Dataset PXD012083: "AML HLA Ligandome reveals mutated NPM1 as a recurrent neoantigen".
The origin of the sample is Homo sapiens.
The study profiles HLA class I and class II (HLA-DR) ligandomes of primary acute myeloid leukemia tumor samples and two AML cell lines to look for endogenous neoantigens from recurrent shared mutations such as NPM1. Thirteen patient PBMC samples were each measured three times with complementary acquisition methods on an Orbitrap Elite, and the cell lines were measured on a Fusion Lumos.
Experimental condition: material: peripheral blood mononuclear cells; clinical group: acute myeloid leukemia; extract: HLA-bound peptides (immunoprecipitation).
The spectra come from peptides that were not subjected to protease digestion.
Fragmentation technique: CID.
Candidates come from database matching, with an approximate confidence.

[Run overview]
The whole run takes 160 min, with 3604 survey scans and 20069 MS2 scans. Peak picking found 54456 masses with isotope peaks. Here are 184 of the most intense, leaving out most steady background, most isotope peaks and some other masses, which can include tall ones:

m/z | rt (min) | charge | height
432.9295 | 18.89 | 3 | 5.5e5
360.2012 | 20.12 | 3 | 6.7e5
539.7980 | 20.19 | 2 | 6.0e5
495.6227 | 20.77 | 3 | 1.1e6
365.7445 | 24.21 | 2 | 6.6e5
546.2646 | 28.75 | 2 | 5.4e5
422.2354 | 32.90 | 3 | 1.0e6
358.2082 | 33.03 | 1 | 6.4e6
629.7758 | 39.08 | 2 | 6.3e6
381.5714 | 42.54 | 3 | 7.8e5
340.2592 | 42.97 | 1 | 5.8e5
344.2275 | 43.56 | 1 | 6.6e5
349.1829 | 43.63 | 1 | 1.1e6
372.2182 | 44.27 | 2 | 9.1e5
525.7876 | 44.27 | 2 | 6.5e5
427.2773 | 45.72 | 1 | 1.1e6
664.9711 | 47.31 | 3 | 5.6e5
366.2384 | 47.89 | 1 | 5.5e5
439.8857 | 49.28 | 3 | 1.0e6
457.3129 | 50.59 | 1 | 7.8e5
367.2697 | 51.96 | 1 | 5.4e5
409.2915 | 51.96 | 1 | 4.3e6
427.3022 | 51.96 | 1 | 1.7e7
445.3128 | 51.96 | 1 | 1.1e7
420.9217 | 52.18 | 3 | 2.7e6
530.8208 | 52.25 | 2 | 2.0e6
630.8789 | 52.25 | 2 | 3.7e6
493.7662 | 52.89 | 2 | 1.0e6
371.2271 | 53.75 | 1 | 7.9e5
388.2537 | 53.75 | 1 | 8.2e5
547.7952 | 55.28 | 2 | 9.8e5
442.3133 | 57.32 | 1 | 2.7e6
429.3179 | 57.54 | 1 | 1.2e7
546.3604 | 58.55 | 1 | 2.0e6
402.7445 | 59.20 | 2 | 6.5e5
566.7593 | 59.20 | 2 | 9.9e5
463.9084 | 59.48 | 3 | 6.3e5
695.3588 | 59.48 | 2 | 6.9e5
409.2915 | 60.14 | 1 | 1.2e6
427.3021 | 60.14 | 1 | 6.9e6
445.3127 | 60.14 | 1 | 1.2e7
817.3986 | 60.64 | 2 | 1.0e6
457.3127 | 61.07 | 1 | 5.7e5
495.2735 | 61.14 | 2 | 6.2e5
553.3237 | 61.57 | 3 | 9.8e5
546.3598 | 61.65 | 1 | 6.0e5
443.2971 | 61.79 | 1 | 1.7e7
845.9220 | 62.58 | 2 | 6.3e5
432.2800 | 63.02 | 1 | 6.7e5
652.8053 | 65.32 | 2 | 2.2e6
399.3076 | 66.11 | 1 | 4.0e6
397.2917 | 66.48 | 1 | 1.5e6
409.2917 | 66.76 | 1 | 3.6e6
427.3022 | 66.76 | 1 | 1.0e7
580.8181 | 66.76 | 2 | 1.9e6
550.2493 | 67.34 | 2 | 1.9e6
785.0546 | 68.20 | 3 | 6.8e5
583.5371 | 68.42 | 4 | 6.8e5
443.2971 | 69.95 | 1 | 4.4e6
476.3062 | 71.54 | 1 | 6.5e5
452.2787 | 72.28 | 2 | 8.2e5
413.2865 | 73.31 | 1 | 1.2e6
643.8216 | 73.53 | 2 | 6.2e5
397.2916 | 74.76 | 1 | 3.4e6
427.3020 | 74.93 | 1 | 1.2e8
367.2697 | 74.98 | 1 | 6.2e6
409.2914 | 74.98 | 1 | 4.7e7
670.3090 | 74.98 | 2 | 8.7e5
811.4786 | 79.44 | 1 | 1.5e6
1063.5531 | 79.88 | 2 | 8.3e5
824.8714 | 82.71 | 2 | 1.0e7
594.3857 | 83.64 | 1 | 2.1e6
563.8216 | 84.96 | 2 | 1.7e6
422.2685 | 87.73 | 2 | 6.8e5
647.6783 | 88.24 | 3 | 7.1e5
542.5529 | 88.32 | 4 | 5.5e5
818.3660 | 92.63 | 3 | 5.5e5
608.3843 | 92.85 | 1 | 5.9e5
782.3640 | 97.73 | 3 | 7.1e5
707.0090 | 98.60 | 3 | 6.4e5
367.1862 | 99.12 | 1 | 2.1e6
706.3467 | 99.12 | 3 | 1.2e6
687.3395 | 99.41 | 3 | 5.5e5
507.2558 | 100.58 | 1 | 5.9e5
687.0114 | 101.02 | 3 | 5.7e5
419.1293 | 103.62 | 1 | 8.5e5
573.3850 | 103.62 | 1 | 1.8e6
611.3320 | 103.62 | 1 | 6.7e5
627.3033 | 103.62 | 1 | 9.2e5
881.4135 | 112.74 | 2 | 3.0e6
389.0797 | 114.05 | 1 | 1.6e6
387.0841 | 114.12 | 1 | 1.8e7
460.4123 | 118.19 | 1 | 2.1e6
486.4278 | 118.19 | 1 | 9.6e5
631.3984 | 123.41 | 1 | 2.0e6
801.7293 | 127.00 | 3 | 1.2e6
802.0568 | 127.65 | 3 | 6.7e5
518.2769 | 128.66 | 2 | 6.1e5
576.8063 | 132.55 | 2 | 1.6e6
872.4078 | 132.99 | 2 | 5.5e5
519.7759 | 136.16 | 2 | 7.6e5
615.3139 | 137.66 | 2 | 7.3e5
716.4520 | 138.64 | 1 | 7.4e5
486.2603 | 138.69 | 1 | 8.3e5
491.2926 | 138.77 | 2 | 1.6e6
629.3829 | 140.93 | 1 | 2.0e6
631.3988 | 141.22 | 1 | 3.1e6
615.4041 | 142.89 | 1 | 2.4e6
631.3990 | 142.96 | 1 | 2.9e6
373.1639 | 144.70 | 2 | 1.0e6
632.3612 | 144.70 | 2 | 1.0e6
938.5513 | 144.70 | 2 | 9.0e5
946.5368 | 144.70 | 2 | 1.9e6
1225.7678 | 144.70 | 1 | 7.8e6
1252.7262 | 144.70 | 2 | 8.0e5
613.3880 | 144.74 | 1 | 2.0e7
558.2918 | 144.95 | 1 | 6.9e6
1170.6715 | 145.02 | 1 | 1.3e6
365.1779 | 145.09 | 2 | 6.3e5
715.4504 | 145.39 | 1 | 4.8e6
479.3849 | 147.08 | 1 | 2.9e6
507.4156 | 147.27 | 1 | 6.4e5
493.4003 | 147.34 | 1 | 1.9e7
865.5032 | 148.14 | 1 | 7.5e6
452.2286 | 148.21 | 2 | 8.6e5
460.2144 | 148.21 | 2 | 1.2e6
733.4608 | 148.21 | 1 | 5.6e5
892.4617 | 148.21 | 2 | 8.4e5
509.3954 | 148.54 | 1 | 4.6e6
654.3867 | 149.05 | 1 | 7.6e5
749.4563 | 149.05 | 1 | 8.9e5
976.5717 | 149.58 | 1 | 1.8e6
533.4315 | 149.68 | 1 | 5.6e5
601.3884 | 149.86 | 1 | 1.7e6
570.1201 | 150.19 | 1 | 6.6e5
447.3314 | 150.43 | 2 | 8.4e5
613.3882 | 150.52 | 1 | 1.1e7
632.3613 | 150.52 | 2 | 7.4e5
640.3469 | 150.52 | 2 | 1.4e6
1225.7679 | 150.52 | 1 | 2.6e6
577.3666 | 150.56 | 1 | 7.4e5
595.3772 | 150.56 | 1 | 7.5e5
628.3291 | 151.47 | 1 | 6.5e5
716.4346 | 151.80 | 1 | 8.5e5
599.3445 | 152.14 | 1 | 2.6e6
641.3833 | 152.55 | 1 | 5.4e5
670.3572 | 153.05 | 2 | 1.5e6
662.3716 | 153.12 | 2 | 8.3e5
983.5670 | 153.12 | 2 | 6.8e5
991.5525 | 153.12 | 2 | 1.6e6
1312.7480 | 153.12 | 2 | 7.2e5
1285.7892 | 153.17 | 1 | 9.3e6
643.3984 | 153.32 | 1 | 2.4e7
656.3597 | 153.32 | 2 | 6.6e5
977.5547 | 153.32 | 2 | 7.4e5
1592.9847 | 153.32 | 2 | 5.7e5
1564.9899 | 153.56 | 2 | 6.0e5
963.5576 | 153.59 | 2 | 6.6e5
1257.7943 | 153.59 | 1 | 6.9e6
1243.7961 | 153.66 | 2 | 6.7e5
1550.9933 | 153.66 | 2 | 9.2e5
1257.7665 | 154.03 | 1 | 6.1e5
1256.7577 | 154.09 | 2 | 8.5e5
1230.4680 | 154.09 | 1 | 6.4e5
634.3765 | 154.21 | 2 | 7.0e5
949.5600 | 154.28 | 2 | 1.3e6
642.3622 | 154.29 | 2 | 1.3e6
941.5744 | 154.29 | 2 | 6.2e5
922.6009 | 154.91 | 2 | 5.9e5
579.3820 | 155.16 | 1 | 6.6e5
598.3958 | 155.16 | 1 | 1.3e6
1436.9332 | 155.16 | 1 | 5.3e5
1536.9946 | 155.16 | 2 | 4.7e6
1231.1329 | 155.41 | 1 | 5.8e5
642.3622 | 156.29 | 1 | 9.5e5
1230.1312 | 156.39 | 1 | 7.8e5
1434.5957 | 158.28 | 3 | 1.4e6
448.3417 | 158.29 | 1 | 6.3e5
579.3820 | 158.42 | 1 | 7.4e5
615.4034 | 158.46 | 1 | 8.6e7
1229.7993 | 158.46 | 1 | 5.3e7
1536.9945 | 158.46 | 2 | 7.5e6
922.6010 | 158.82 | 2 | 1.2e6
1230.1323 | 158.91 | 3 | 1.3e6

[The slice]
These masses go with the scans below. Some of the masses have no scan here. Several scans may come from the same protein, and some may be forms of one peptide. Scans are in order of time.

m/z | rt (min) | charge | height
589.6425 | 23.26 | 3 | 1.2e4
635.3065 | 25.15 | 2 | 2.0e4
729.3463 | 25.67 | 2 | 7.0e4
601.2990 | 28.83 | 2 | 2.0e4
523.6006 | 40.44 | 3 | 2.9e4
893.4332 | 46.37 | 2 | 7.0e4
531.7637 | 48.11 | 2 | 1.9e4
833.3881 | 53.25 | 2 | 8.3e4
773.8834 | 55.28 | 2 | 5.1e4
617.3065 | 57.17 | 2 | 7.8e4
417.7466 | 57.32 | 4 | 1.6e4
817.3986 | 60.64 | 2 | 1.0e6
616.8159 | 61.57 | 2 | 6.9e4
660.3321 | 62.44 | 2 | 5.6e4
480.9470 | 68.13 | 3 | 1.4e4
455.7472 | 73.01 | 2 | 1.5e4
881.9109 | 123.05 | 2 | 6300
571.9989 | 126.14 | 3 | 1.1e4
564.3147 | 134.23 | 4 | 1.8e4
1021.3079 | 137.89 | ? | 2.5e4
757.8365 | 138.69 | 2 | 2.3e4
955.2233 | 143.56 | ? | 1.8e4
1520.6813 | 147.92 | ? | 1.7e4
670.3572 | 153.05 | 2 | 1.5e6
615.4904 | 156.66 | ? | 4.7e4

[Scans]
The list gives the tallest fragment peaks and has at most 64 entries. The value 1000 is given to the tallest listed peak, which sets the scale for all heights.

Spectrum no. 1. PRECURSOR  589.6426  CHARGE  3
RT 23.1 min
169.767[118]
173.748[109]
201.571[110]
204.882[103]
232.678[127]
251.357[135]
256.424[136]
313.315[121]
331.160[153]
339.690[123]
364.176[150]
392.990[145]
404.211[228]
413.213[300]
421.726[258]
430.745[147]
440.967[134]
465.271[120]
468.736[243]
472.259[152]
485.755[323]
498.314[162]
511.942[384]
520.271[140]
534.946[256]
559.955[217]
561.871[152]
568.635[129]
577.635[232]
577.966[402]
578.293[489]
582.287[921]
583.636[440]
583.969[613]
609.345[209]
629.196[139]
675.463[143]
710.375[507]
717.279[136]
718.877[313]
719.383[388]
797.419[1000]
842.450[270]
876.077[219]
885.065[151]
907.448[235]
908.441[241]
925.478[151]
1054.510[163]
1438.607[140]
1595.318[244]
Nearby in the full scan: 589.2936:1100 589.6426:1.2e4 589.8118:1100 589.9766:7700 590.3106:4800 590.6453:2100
Proposed peptide: RNKVSQEQSKPPGPSGA (high)
From: Myeloid cell nuclear differentiation antigen (MNDA, P41218)
Peak assignments:
331.160 y4
413.213 b7-NH3++
421.726 b7++
485.755 b8++
498.314 b4
520.271 b9-H2O++
582.287 y7
583.636 precursor-H2O+++
583.969 precursor-NH3+++
710.375 y8
718.877 b13++
719.383 b13++ isotope
797.419 y9
842.450 b7
907.448 y10-H2O
908.441 y10-NH3
925.478 y10
1054.510 y11

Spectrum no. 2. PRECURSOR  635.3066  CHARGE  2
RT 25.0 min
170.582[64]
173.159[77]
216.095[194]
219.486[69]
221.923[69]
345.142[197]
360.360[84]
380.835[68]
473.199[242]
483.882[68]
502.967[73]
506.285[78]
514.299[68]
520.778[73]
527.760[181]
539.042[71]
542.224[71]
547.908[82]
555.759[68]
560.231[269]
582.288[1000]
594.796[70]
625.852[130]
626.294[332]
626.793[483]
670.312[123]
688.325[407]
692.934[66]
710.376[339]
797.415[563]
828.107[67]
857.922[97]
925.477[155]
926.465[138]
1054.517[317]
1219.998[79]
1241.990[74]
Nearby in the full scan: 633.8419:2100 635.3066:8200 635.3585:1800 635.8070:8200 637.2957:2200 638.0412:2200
Compared with scan 1, the neutral mass is about 497.31 Da lighter. Shared peaks include scan 1's y7, y8, y9, y10 and y11. Shifted by that mass: scan 1's b7 to 345.142 (b3 here).
Proposed peptide: SQEQSKPPGPSGA (high)
From: Myeloid cell nuclear differentiation antigen (MNDA, P41218)
Peak assignments:
216.095 b2
345.142 b3
473.199 b4
527.760 y11++
542.224 b5-H2O
560.231 b5
582.288 y7
626.793 precursor-NH3++
670.312 b6-H2O
688.325 b6
710.376 y8
797.415 y9
925.477 y10
1054.517 y11

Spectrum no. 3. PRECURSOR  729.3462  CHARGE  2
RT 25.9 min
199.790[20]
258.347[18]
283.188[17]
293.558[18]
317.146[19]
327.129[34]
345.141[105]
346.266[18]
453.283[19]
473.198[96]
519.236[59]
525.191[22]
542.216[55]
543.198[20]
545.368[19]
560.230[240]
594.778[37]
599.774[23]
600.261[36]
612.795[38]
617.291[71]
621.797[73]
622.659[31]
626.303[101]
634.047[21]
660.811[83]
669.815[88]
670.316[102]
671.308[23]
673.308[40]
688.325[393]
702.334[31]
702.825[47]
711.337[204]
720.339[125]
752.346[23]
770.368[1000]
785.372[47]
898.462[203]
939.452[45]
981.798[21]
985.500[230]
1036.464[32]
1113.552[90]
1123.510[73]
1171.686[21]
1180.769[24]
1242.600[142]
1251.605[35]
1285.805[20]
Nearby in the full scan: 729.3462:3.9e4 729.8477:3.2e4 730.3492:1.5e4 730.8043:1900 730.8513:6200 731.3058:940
Relative to scan 2, this peptide measures about 188.08 Da heavier. The peaks in common include scan 2's b3, b4, b5 and b6. Shifted by that mass: scan 2's y7 to 770.368 (y9 here), y8 to 898.462 (y10 here), y9 to 985.500 (y11 here), y10 to 1113.552 (y12 here), y11 to 1242.600 (y13 here).
Proposed peptide: SQEQSKPPGPSGAST (very high)
From: Myeloid cell nuclear differentiation antigen (MNDA, P41218)
Peak assignments:
317.146 a3
327.129 b3-H2O
345.141 b3
473.198 b4
519.236 y6
542.216 b5-H2O
543.198 b5-NH3
560.230 b5
612.795 y13-H2O++
617.291 b13-H2O++
621.797 y13++
626.303 b13++
660.811 b14-H2O++
669.815 b14++
670.316 b6-H2O
671.308 b6-NH3
673.308 y8
688.325 b6
720.339 precursor-H2O++
752.346 y9-H2O
770.368 y9
785.372 b7
898.462 y10
939.452 b9
985.500 y11
1113.552 y12
1242.600 y13
1251.605 b13

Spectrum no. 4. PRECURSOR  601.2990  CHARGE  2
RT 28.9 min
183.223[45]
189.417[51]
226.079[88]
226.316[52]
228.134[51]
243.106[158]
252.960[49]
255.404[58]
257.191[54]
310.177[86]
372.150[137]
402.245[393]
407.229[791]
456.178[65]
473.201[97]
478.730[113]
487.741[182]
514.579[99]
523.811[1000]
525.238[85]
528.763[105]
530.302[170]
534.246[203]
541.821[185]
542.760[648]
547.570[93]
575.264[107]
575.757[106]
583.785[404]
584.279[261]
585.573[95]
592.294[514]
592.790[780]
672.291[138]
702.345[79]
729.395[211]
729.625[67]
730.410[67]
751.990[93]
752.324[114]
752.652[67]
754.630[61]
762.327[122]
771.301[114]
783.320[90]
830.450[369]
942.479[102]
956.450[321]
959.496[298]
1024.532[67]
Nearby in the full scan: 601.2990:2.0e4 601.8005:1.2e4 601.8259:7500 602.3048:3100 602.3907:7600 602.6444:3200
Proposed peptide: NQETQAQRQV (very high)
From: Myeloid cell nuclear differentiation antigen (MNDA, P41218)
Peak assignments:
226.079 b2-NH3
228.134 y2-H2O
243.106 b2
372.150 b3
402.245 y3
456.178 b4-NH3
473.201 b4
478.730 b8++
530.302 y4
534.246 b9-NH3++
542.760 b9++
592.294 precursor-H2O++
592.790 precursor-NH3++
672.291 b6
729.395 y6
783.320 b7-NH3
830.450 y7
956.450 b8
959.496 y8

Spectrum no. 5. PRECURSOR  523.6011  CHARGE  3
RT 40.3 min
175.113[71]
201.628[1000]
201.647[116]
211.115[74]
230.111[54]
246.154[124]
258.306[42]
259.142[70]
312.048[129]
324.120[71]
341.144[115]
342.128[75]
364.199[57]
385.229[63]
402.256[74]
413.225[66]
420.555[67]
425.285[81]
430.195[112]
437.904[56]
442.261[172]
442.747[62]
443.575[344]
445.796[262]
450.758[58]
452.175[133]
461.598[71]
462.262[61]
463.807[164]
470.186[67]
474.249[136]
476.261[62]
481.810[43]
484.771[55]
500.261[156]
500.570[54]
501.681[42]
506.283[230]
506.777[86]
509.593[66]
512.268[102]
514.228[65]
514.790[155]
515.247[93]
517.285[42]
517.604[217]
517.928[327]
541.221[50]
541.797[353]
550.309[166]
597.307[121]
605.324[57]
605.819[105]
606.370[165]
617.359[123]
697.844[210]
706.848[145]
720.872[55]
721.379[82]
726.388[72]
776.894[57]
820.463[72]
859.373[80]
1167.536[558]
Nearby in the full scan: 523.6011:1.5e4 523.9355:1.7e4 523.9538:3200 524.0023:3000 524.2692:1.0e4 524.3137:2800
Proposed peptide: [Gln->pyro-Glu]-QETQAQRQVDARR (very high)
From: Myeloid cell nuclear differentiation antigen (MNDA, P41218)
Peak assignments:
230.111 internal TQ
259.142 y4++
324.120 b3-H2O
342.128 b3
364.199 y6-NH3++
385.229 y3-NH3
402.256 y3
413.225 internal QRQ
430.195 internal ETQA
443.575 y11+++
450.758 y7++
452.175 b4-H2O
470.186 b4
500.261 y4-NH3
506.283 y8-NH3++
514.790 y8++
517.285 y4
517.604 precursor-H2O+++
517.928 precursor-NH3+++
541.221 b5
541.797 y9-NH3++
550.309 y9++
605.324 y10-H2O++
605.819 y10-NH3++
697.844 b12++
720.872 y12-NH3++
721.379 y12-NH3++ isotope
726.388 y6-H2O
1167.536 b10

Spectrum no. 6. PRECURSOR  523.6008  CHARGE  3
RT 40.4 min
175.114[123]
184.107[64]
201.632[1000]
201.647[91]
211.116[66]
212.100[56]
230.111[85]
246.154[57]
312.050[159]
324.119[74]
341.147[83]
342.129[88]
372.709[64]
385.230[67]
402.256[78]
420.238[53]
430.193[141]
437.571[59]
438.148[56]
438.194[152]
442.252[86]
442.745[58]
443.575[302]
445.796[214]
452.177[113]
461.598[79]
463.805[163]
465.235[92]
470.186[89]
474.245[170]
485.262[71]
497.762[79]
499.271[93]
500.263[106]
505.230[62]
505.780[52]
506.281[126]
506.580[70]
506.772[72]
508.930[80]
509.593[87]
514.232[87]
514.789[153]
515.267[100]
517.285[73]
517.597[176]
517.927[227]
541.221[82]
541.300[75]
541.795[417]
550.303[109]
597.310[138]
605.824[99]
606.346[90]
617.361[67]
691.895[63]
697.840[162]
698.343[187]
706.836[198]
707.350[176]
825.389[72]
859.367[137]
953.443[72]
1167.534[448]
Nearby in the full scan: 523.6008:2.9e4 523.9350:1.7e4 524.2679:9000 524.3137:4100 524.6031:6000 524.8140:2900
The same precursor as scan 5 and at about the same time. The peaks in common include that scan's b5, b10, b12++, y3, y4, y8++, y9++ and y11+++.
Proposed peptide: [Gln->pyro-Glu]-QETQAQRQVDARR (very high)
From: Myeloid cell nuclear differentiation antigen (MNDA, P41218)
Peak assignments:
201.632 y3++
212.100 internal TQ-H2O
230.111 internal TQ
324.119 b3-H2O
342.129 b3
372.709 y6++
385.230 y3-NH3
402.256 y3
430.193 internal ETQA
442.252 y7-NH3++
443.575 y11+++
452.177 b4-H2O
470.186 b4
499.271 y4-H2O
500.263 y4-NH3
505.780 y8-H2O++
506.281 y8-NH3++
514.789 y8++
517.285 y4
517.597 precursor-H2O+++
517.927 precursor-NH3+++
541.221 b5
541.300 y9-H2O++
541.795 y9-NH3++
550.303 y9++
605.824 y10-NH3++
697.840 b12++
698.343 b12++ isotope
825.389 b7
953.443 b8
1167.534 b10

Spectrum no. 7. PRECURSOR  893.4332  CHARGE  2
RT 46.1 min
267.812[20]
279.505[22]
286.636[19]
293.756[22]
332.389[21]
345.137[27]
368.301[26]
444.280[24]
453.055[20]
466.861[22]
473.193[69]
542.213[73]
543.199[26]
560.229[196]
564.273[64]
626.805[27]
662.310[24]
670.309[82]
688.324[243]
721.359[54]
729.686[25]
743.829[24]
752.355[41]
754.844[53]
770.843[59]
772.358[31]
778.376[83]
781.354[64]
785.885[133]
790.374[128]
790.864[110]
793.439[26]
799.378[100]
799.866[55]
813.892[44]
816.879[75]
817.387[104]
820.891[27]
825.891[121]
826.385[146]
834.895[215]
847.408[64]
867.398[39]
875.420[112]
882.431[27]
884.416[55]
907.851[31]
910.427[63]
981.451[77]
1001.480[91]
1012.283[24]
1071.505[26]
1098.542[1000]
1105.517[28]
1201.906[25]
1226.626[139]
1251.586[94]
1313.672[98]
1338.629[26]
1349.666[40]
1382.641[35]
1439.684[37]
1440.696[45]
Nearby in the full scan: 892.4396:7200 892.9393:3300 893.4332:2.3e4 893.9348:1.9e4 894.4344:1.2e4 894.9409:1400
Compared with scan 3, the neutral mass is about 328.17 Da heavier. The peaks in common include that scan's b3, b4, b5, b6 and b13. Shifted by that mass: that scan's y6 to 847.408 (y10 here), y8 to 1001.480 (y12 here), y9 to 1098.542 (y13 here), y10 to 1226.626 (y14 here), y11 to 1313.672 (y15 here).
Proposed peptide: SQEQSKPPGPSGASTSAAV (very high)
From: Myeloid cell nuclear differentiation antigen (MNDA, P41218)
Peak assignments:
345.137 b3
473.193 b4
542.213 b5-H2O
543.199 b5-NH3
560.229 b5
670.309 b6-H2O
688.324 b6
721.359 y16++
754.844 b16-H2O++
785.885 y17++
790.374 b17-H2O++
790.864 b17-NH3++
799.378 b17++
825.891 b18-H2O++
826.385 b18-NH3++
834.895 b18++
847.408 y10
882.431 b8
884.416 precursor-H2O++
1001.480 y12
1098.542 y13
1105.517 b11-H2O
1226.626 y14
1251.586 b13
1313.672 y15
1338.629 b14
1439.684 b15
1440.696 b15 isotope

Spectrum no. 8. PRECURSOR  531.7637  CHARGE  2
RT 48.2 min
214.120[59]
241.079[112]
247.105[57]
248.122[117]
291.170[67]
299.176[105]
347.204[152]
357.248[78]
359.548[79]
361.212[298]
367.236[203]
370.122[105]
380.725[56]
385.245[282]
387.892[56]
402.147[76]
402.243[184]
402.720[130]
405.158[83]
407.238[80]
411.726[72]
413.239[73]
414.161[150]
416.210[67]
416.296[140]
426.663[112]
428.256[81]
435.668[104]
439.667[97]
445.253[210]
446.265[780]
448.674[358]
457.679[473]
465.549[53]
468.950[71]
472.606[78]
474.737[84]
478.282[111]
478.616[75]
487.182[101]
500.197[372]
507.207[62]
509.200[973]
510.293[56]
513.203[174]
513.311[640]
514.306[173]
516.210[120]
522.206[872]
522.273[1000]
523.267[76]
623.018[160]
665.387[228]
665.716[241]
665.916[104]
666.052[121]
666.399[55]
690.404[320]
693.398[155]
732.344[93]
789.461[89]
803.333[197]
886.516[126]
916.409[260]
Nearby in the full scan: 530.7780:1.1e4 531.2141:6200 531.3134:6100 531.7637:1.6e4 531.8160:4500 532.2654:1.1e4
Proposed peptide: [Gln->pyro-Glu]-QEEYNRIK (moderate)
From: Myeloid cell nuclear differentiation antigen (MNDA, P41218), if the peptide is right
Peak assignments:
241.079 b2
347.204 y5++
370.122 b3
402.720 y6-H2O++
411.726 y6++
416.296 y3
513.311 y4-NH3
693.398 y5
803.333 b6
916.409 b7

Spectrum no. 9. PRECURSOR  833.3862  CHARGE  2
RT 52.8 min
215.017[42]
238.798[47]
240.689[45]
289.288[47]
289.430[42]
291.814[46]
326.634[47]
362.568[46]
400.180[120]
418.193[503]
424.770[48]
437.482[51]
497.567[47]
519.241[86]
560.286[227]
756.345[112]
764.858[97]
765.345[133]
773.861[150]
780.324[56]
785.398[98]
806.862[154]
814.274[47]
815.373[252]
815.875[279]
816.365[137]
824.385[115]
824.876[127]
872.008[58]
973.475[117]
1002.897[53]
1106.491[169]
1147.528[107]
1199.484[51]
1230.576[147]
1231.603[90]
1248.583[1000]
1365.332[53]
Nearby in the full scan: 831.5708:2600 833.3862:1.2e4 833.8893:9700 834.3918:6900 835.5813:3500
Proposed peptide: DHPPLPQTSSSTPSNT (high)
From: Myeloid cell nuclear differentiation antigen (MNDA, P41218)
Peak assignments:
400.180 y4-H2O
418.193 y4
519.241 y5
560.286 b5
764.858 b15-H2O++
765.345 b15-NH3++
773.861 b15++
780.324 y8
785.398 b7
824.385 precursor-H2O++
824.876 precursor-NH3++
973.475 b9
1106.491 y11
1147.528 b11
1230.576 b12-H2O
1248.583 b12

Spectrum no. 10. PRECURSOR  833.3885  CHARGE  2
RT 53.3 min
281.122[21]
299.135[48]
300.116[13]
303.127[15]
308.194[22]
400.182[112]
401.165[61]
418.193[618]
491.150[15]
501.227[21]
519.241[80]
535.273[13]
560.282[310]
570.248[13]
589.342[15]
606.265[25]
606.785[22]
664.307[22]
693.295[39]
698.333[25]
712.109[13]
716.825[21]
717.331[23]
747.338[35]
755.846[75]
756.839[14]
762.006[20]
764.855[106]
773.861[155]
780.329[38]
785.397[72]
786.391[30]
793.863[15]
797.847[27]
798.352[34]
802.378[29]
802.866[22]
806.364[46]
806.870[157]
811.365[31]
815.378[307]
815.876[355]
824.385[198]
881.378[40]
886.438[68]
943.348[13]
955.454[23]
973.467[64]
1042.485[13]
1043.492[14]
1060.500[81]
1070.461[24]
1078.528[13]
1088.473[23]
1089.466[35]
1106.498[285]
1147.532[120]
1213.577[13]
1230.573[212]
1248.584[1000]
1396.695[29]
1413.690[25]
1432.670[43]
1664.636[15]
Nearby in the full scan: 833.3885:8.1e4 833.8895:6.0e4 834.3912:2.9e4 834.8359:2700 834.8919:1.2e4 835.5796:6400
The same precursor as scan 9. Recurring here: scan 9's b9, b11, b12, b15++, y4, y5, y8 and y11.
Proposed peptide: DHPPLPQTSSSTPSNT (very high)
From: Myeloid cell nuclear differentiation antigen (MNDA, P41218)
Peak assignments:
281.122 internal PSN-H2O
299.135 internal PSN
303.127 y3-H2O
308.194 internal PPL
400.182 y4-H2O
401.165 y4-NH3
418.193 y4
501.227 y5-H2O
519.241 y5
560.282 b5
606.265 y6
664.307 b13-H2O++
693.295 y7
716.825 b14++
717.331 b14++ isotope
764.855 b15-H2O++
773.861 b15++
780.329 y8
785.397 b7
824.385 precursor-H2O++
881.378 y9
886.438 b8
955.454 b9-H2O
973.467 b9
1042.485 b10-H2O
1043.492 b10-NH3
1060.500 b10
1088.473 y11-H2O
1089.466 y11-NH3
1106.498 y11
1147.532 b11
1230.573 b12-H2O
1248.584 b12
1413.690 y14
1432.670 b14

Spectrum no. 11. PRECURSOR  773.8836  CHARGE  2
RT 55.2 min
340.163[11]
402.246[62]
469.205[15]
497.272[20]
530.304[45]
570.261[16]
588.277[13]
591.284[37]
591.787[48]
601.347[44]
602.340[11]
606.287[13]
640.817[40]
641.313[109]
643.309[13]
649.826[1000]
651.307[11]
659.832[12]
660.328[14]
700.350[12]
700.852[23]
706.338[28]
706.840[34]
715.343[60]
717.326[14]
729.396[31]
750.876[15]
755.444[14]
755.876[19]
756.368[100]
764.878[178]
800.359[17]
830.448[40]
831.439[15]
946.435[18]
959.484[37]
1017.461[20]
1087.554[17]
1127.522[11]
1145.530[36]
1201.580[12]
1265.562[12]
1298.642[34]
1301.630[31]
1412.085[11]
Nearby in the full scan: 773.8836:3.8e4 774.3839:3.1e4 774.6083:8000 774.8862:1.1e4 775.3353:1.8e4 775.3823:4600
Relative to scan 4, this peptide measures about 345.17 Da heavier. Recurring here: that scan's y3, y4, y6, y7 and y8. Shifted by that mass, divided by the ion's charge: scan 4's b2 to 588.277 (b5 here), b3 to 717.326 (b6 here), b6 to 1017.461 (b9 here), b8 to 1301.630 (b11 here), b8++ to 651.307 (b11++ here).
Proposed peptide: FTPNQETQAQRQV (very high)
From: Myeloid cell nuclear differentiation antigen (MNDA, P41218)
Peak assignments:
340.163 internal PNQ
402.246 y3
469.205 internal PNQE
530.304 y4
570.261 b5-H2O
588.277 b5
601.347 y5
640.817 y11-H2O++
641.313 y11-NH3++
649.826 y11++
651.307 b11++
700.350 y12++
706.338 b12-H2O++
706.840 b12-NH3++
715.343 b12++
717.326 b6
729.396 y6
764.878 precursor-H2O++
800.359 b7-H2O
830.448 y7
946.435 b8
959.484 y8
1017.461 b9
1087.554 y9
1127.522 b10-H2O
1145.530 b10
1201.580 y10
1298.642 y11
1301.630 b11

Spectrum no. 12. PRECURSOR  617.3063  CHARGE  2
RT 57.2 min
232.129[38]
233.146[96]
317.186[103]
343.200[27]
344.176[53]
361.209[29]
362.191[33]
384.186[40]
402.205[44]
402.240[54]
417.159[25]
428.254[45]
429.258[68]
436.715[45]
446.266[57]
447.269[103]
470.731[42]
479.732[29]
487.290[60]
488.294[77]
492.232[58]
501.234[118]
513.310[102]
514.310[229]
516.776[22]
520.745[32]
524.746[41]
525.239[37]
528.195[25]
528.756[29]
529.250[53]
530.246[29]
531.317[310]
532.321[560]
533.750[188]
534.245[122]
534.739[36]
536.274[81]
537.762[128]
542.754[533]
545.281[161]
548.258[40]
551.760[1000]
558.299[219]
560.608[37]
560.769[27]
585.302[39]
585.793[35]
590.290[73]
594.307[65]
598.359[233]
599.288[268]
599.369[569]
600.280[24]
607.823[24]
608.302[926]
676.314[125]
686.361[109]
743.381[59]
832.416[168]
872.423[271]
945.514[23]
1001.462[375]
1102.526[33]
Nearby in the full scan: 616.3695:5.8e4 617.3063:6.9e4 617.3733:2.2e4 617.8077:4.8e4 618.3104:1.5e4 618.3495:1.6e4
Proposed peptide: GSSGLRQGEETL (very high)
From: Hexokinase-3 (HK3, P52790)
Peak assignments:
233.146 y2
344.176 y3-H2O
362.191 y3
384.186 b5-H2O
402.205 b5
417.159 internal GEET
436.715 b9++
492.232 b10-H2O++
501.234 b10++
530.246 y5-H2O
536.274 y10-H2O++
542.754 b11-H2O++
545.281 y10++
548.258 y5
551.760 b11++
558.299 b6
608.302 precursor-H2O++
676.314 y6
686.361 b7
743.381 b8
832.416 y7
872.423 b9
945.514 y8
1001.462 b10
1102.526 b11

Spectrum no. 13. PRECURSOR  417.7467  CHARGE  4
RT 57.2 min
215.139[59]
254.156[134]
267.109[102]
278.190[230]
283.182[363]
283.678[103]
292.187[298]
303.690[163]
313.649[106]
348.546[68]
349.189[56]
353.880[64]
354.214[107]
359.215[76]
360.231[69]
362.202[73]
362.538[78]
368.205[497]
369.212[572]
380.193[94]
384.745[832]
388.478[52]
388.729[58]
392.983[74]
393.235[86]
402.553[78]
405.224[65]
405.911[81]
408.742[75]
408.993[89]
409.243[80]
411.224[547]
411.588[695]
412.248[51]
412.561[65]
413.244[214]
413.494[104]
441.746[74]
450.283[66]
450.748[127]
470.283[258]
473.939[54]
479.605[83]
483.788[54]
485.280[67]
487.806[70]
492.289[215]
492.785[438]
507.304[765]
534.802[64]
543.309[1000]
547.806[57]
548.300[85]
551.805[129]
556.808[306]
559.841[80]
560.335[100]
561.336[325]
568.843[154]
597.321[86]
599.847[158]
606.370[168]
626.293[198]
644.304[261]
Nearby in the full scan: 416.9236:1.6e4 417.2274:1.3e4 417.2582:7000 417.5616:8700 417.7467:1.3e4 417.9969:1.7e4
Proposed peptide: ARNKLTSEARGRIPV (high)
From: Myeloid cell nuclear differentiation antigen (MNDA, P41218)
Peak assignments:
215.139 y2
283.182 b5-H2O++
283.678 b5-NH3++
292.187 b5++
362.538 y10+++
384.745 y7++
413.244 precursor-H2O++++
413.494 precursor-NH3++++
441.746 b8-H2O++
450.748 b8++
470.283 b4
485.280 b13+++
492.785 y9++
543.309 y10++
599.847 y11++

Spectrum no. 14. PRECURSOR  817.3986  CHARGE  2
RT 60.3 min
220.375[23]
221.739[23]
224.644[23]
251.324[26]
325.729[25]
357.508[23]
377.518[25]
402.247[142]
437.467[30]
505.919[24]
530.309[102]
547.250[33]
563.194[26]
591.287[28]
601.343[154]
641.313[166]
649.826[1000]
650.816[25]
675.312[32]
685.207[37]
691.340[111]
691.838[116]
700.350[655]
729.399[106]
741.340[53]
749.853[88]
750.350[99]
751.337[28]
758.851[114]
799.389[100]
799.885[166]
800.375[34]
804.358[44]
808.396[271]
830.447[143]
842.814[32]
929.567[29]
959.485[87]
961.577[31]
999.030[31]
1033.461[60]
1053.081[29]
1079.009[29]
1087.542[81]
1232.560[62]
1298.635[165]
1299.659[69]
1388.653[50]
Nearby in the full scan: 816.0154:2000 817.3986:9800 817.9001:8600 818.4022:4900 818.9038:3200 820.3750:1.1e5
Compared with scan 11, the neutral mass is about 87.03 Da heavier. Shared peaks include scan 11's y5, y6, y7, y8, y9, y11, y11++ and y12++. Shifted by that mass: scan 11's b5 to 675.312 (b6 here), b6 to 804.358 (b7 here), b8 to 1033.461 (b9 here), b10 to 1232.560 (b11 here), b11 to 1388.653 (b12 here).
Proposed peptide: SFTPNQETQAQRQV (very high)
From: Myeloid cell nuclear differentiation antigen (MNDA, P41218)
Peak assignments:
402.247 y3
530.309 y4
547.250 b5
601.343 y5
641.313 y11-NH3++
649.826 y11++
675.312 b6
691.340 y12-H2O++
691.838 y12-NH3++
700.350 y12++
729.399 y6
749.853 b13-H2O++
750.350 b13-NH3++
758.851 b13++
804.358 b7
808.396 precursor-H2O++
830.447 y7
959.485 y8
1033.461 b9
1087.542 y9
1232.560 b11
1298.635 y11
1388.653 b12

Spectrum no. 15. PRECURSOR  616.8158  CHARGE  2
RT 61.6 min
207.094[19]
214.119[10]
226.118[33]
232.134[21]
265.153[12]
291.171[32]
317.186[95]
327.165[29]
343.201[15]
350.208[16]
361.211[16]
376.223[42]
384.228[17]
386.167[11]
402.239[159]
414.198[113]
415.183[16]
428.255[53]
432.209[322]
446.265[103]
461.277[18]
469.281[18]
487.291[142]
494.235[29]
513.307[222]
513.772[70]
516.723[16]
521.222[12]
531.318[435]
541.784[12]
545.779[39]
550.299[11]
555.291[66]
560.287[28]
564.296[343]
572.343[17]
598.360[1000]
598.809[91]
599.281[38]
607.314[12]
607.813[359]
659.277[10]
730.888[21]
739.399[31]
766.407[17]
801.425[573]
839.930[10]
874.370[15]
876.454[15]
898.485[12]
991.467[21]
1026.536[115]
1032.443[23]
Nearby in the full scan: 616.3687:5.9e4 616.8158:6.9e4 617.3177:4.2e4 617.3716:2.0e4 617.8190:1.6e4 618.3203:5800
Proposed peptide: AAVDHPPLPQTS (very high)
From: Myeloid cell nuclear differentiation antigen (MNDA, P41218)
Peak assignments:
226.118 internal PQ
327.165 internal PQT
414.198 y4-H2O
415.183 y4-NH3
432.209 y4
494.235 b5
513.772 b10++
545.779 y10++
555.291 b11-H2O++
564.296 b11++
607.813 precursor-H2O++
739.399 y7
801.425 b8
876.454 y8
898.485 b9
1026.536 b10

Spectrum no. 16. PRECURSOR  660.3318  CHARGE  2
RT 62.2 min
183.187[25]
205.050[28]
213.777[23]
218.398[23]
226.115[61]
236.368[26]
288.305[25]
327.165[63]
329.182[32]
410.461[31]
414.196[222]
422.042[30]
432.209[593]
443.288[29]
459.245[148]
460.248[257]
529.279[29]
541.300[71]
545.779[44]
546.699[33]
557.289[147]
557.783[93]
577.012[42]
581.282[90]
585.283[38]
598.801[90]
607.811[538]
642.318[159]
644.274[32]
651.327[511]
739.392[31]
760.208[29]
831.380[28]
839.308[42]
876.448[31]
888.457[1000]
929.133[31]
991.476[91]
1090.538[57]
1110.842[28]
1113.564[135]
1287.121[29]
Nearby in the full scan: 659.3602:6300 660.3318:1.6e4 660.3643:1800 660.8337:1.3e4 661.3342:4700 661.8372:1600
Against scan 15, this peptide measures about 87.03 Da heavier. Recurring here: that scan's y4, y7, y8 and y10++. Moved by the same mass, divided by the ion's charge: scan 15's b8 to 888.457 (b9 here), b10 to 1113.564 (b11 here), b10++ to 557.289 (b11++ here), b11++ to 607.811 (b12++ here).
Proposed peptide: SAAVDHPPLPQTS (very high)
From: Myeloid cell nuclear differentiation antigen (MNDA, P41218)
Peak assignments:
327.165 internal PQT
329.182 b4
414.196 y4-H2O
432.209 y4
545.779 y10++
557.289 b11++
598.801 b12-H2O++
607.811 b12++
651.327 precursor-H2O++
739.392 y7
876.448 y8
888.457 b9
991.476 y9
1090.538 y10
1113.564 b11

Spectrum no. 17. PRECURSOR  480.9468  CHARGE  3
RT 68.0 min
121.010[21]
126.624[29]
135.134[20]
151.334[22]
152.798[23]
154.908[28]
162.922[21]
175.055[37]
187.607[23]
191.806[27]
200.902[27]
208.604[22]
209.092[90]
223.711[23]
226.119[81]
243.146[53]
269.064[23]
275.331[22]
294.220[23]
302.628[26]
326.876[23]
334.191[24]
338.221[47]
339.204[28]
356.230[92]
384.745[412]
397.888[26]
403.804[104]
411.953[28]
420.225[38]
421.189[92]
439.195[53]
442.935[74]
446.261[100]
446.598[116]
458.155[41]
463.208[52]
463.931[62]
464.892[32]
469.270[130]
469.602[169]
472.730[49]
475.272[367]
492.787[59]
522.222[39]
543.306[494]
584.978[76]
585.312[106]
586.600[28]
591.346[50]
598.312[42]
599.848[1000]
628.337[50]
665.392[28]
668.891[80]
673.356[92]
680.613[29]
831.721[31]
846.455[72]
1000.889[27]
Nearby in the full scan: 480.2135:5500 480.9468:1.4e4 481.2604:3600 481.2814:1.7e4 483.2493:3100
Relative to scan 13, this peptide measures about 227.14 Da lighter. Recurring here: that scan's y7++, y9++, y10++ and y11++. Shifted by that mass: that scan's b4 to 243.146 (b2 here).
Proposed peptide: NKLTSEARGRIPV (high)
From: Myeloid cell nuclear differentiation antigen (MNDA, P41218)
Peak assignments:
226.119 b2-NH3
243.146 b2
338.221 b3-H2O
339.204 b3-NH3
356.230 b3
384.745 y7++
442.935 y12+++
475.272 precursor-NH3+++
492.787 y9++
543.306 y10++
591.346 y11-NH3++
599.848 y11++
673.356 b6

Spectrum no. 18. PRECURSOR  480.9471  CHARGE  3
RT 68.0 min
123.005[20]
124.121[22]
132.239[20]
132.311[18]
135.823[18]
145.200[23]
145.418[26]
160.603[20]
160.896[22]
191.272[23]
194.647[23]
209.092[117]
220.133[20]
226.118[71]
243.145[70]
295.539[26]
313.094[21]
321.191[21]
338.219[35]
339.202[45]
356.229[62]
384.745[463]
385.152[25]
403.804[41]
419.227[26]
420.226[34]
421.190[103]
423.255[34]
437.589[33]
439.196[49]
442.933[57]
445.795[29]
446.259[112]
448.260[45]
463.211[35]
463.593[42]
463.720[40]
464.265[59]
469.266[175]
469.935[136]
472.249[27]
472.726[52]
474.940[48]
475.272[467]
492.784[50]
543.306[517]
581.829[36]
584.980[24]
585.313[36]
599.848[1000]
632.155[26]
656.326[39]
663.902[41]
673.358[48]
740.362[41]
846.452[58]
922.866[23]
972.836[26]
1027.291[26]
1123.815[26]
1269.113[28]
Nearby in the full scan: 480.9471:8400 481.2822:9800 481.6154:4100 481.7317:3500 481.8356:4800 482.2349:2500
Same precursor as scan 17 and at about the same time. Recurring here: scan 17's b2, b3, b6, y7++, y9++, y10++, y11++ and y12+++.
Proposed peptide: NKLTSEARGRIPV (high)
From: Myeloid cell nuclear differentiation antigen (MNDA, P41218)
Peak assignments:
226.118 b2-NH3
243.145 b2
338.219 b3-H2O
339.202 b3-NH3
356.229 b3
384.745 y7++
442.933 y12+++
474.940 precursor-H2O+++
475.272 precursor-NH3+++
492.784 y9++
543.306 y10++
599.848 y11++
656.326 b6-NH3
663.902 y12++
673.358 b6

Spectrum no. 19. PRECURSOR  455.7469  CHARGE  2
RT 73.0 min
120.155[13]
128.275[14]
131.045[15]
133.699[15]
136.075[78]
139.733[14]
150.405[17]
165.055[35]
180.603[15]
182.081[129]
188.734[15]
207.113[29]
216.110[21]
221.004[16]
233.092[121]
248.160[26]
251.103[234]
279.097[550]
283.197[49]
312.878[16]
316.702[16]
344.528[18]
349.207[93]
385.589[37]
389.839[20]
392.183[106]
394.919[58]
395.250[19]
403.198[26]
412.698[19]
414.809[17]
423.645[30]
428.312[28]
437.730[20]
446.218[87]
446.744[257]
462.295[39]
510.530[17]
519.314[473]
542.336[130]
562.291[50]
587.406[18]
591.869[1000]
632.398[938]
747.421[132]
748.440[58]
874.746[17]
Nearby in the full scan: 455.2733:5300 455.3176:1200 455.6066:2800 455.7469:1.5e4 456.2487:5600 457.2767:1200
Proposed peptide: YDLGLTTK (very high)
From: Myeloid cell nuclear differentiation antigen (MNDA, P41218)
Peak assignments:
136.075 imm. Y
248.160 y2
251.103 a2
279.097 b2
316.702 y6++
349.207 y3
392.183 b3
446.744 precursor-H2O++
462.295 y4
519.314 y5
562.291 b5
632.398 y6
747.421 y7

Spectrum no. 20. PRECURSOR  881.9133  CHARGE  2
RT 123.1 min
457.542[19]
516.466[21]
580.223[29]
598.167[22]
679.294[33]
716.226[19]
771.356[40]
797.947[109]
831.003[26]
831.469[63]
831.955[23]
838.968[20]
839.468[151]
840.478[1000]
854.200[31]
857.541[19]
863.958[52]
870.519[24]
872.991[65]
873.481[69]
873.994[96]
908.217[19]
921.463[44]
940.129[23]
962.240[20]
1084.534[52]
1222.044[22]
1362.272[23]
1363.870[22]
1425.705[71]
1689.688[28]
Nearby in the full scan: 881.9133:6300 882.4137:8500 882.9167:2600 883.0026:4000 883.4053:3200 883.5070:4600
Proposed peptide: VYSDDVYKENLVDGF (high)
From: Negative elongation factor E (NELFE, P18615)
Peak assignments:
580.223 b5
679.294 b6
921.463 y8
1084.534 y9
1425.705 b12

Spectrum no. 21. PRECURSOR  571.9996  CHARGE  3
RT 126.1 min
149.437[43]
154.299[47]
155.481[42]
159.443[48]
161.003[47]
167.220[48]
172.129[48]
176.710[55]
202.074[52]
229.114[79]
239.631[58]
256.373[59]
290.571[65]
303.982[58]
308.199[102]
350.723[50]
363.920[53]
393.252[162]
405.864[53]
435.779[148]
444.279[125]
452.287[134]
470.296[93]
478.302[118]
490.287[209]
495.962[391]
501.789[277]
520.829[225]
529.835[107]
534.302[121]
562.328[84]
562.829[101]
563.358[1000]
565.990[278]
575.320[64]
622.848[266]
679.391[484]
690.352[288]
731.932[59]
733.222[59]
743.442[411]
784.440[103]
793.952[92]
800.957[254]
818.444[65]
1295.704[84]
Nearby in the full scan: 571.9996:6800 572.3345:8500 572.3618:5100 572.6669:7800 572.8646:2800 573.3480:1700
Proposed peptide: LDKLIELAKDMPSLK (very high)
From: Myeloid cell nuclear differentiation antigen (MNDA, P41218)
Peak assignments:
229.114 b2
444.279 y4
452.287 b4-H2O
470.296 b4
495.962 y13+++
501.789 y9++
534.302 y14+++
565.990 precursor-H2O+++
575.320 y5
622.848 y11++
679.391 y12++
690.352 y6
743.442 y13++
784.440 b14++
800.957 y14++
818.444 y7

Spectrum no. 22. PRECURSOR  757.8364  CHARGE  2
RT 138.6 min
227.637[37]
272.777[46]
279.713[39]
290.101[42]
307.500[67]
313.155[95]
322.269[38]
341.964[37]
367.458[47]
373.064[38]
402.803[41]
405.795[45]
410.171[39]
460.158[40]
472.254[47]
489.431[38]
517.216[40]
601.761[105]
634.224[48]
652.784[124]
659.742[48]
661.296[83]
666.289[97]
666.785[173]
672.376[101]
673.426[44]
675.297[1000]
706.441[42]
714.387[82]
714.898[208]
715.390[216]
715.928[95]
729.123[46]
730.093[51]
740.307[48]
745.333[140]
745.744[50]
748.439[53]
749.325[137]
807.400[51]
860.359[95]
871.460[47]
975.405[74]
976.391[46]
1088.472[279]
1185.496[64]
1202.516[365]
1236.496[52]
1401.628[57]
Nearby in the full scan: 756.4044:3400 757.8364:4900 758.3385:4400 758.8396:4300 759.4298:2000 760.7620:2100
Proposed peptide: KDASDDLDDLNFF (very high)
From: Eukaryotic translation initiation factor 2 subunit 2 (EIF2S2, P20042)
Peak assignments:
313.155 y2
410.171 y3-NH3
517.216 b5
601.761 b11++
666.289 b12-H2O++
666.785 b12-NH3++
675.297 b12++
745.333 b7
749.325 precursor-NH3++
860.359 b8
1088.472 b10
1185.496 b11-NH3
1202.516 b11

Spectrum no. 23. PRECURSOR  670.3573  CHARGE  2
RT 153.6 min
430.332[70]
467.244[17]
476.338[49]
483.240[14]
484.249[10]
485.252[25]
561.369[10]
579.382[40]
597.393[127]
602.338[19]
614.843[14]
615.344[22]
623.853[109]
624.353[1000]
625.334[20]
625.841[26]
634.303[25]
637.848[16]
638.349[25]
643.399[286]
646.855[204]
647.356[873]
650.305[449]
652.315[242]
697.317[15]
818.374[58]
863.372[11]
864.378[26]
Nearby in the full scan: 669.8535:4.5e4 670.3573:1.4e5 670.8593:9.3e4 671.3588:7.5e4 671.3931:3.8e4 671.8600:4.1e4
Proposed peptide: unidentified

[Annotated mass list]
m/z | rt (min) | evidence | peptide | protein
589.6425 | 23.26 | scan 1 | RNKVSQEQSKPPGPSGA | MNDA
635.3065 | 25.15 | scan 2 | SQEQSKPPGPSGA | MNDA
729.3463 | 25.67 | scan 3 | SQEQSKPPGPSGAST | MNDA
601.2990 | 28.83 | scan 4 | NQETQAQRQV | MNDA
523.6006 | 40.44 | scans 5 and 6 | [Gln->pyro-Glu]-QETQAQRQVDARR | MNDA
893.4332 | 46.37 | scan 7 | SQEQSKPPGPSGASTSAAV | MNDA
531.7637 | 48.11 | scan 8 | [Gln->pyro-Glu]-QEEYNRIK (uncertain) | MNDA, if the peptide is right
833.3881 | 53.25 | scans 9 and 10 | DHPPLPQTSSSTPSNT | MNDA
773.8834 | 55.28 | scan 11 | FTPNQETQAQRQV | MNDA
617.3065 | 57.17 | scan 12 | GSSGLRQGEETL | HK3
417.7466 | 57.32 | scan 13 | ARNKLTSEARGRIPV | MNDA
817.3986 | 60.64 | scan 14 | SFTPNQETQAQRQV | MNDA
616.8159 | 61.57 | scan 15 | AAVDHPPLPQTS | MNDA
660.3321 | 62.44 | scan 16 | SAAVDHPPLPQTS | MNDA
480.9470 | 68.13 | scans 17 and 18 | NKLTSEARGRIPV | MNDA
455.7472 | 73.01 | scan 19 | YDLGLTTK | MNDA
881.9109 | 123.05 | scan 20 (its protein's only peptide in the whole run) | VYSDDVYKENLVDGF | NELFE (rests on one peptide)
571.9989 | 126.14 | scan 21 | LDKLIELAKDMPSLK | MNDA
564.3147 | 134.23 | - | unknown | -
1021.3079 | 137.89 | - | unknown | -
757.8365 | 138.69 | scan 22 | KDASDDLDDLNFF | EIF2S2
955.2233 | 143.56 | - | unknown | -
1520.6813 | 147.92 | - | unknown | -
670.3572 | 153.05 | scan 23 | unknown | -
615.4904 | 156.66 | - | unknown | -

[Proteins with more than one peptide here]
- Scans 1, 2, 3, 4, 5, 6, 7, 9, 10, 11, 13, 14, 15, 16, 17, 18, 19 and 21: 15 peptides of Myeloid cell nuclear differentiation antigen (MNDA, P41218). These scans cover residues 31-38, 62-76, 118-132 and 148-204 of its 407 residues. Scan 8 may belong here too.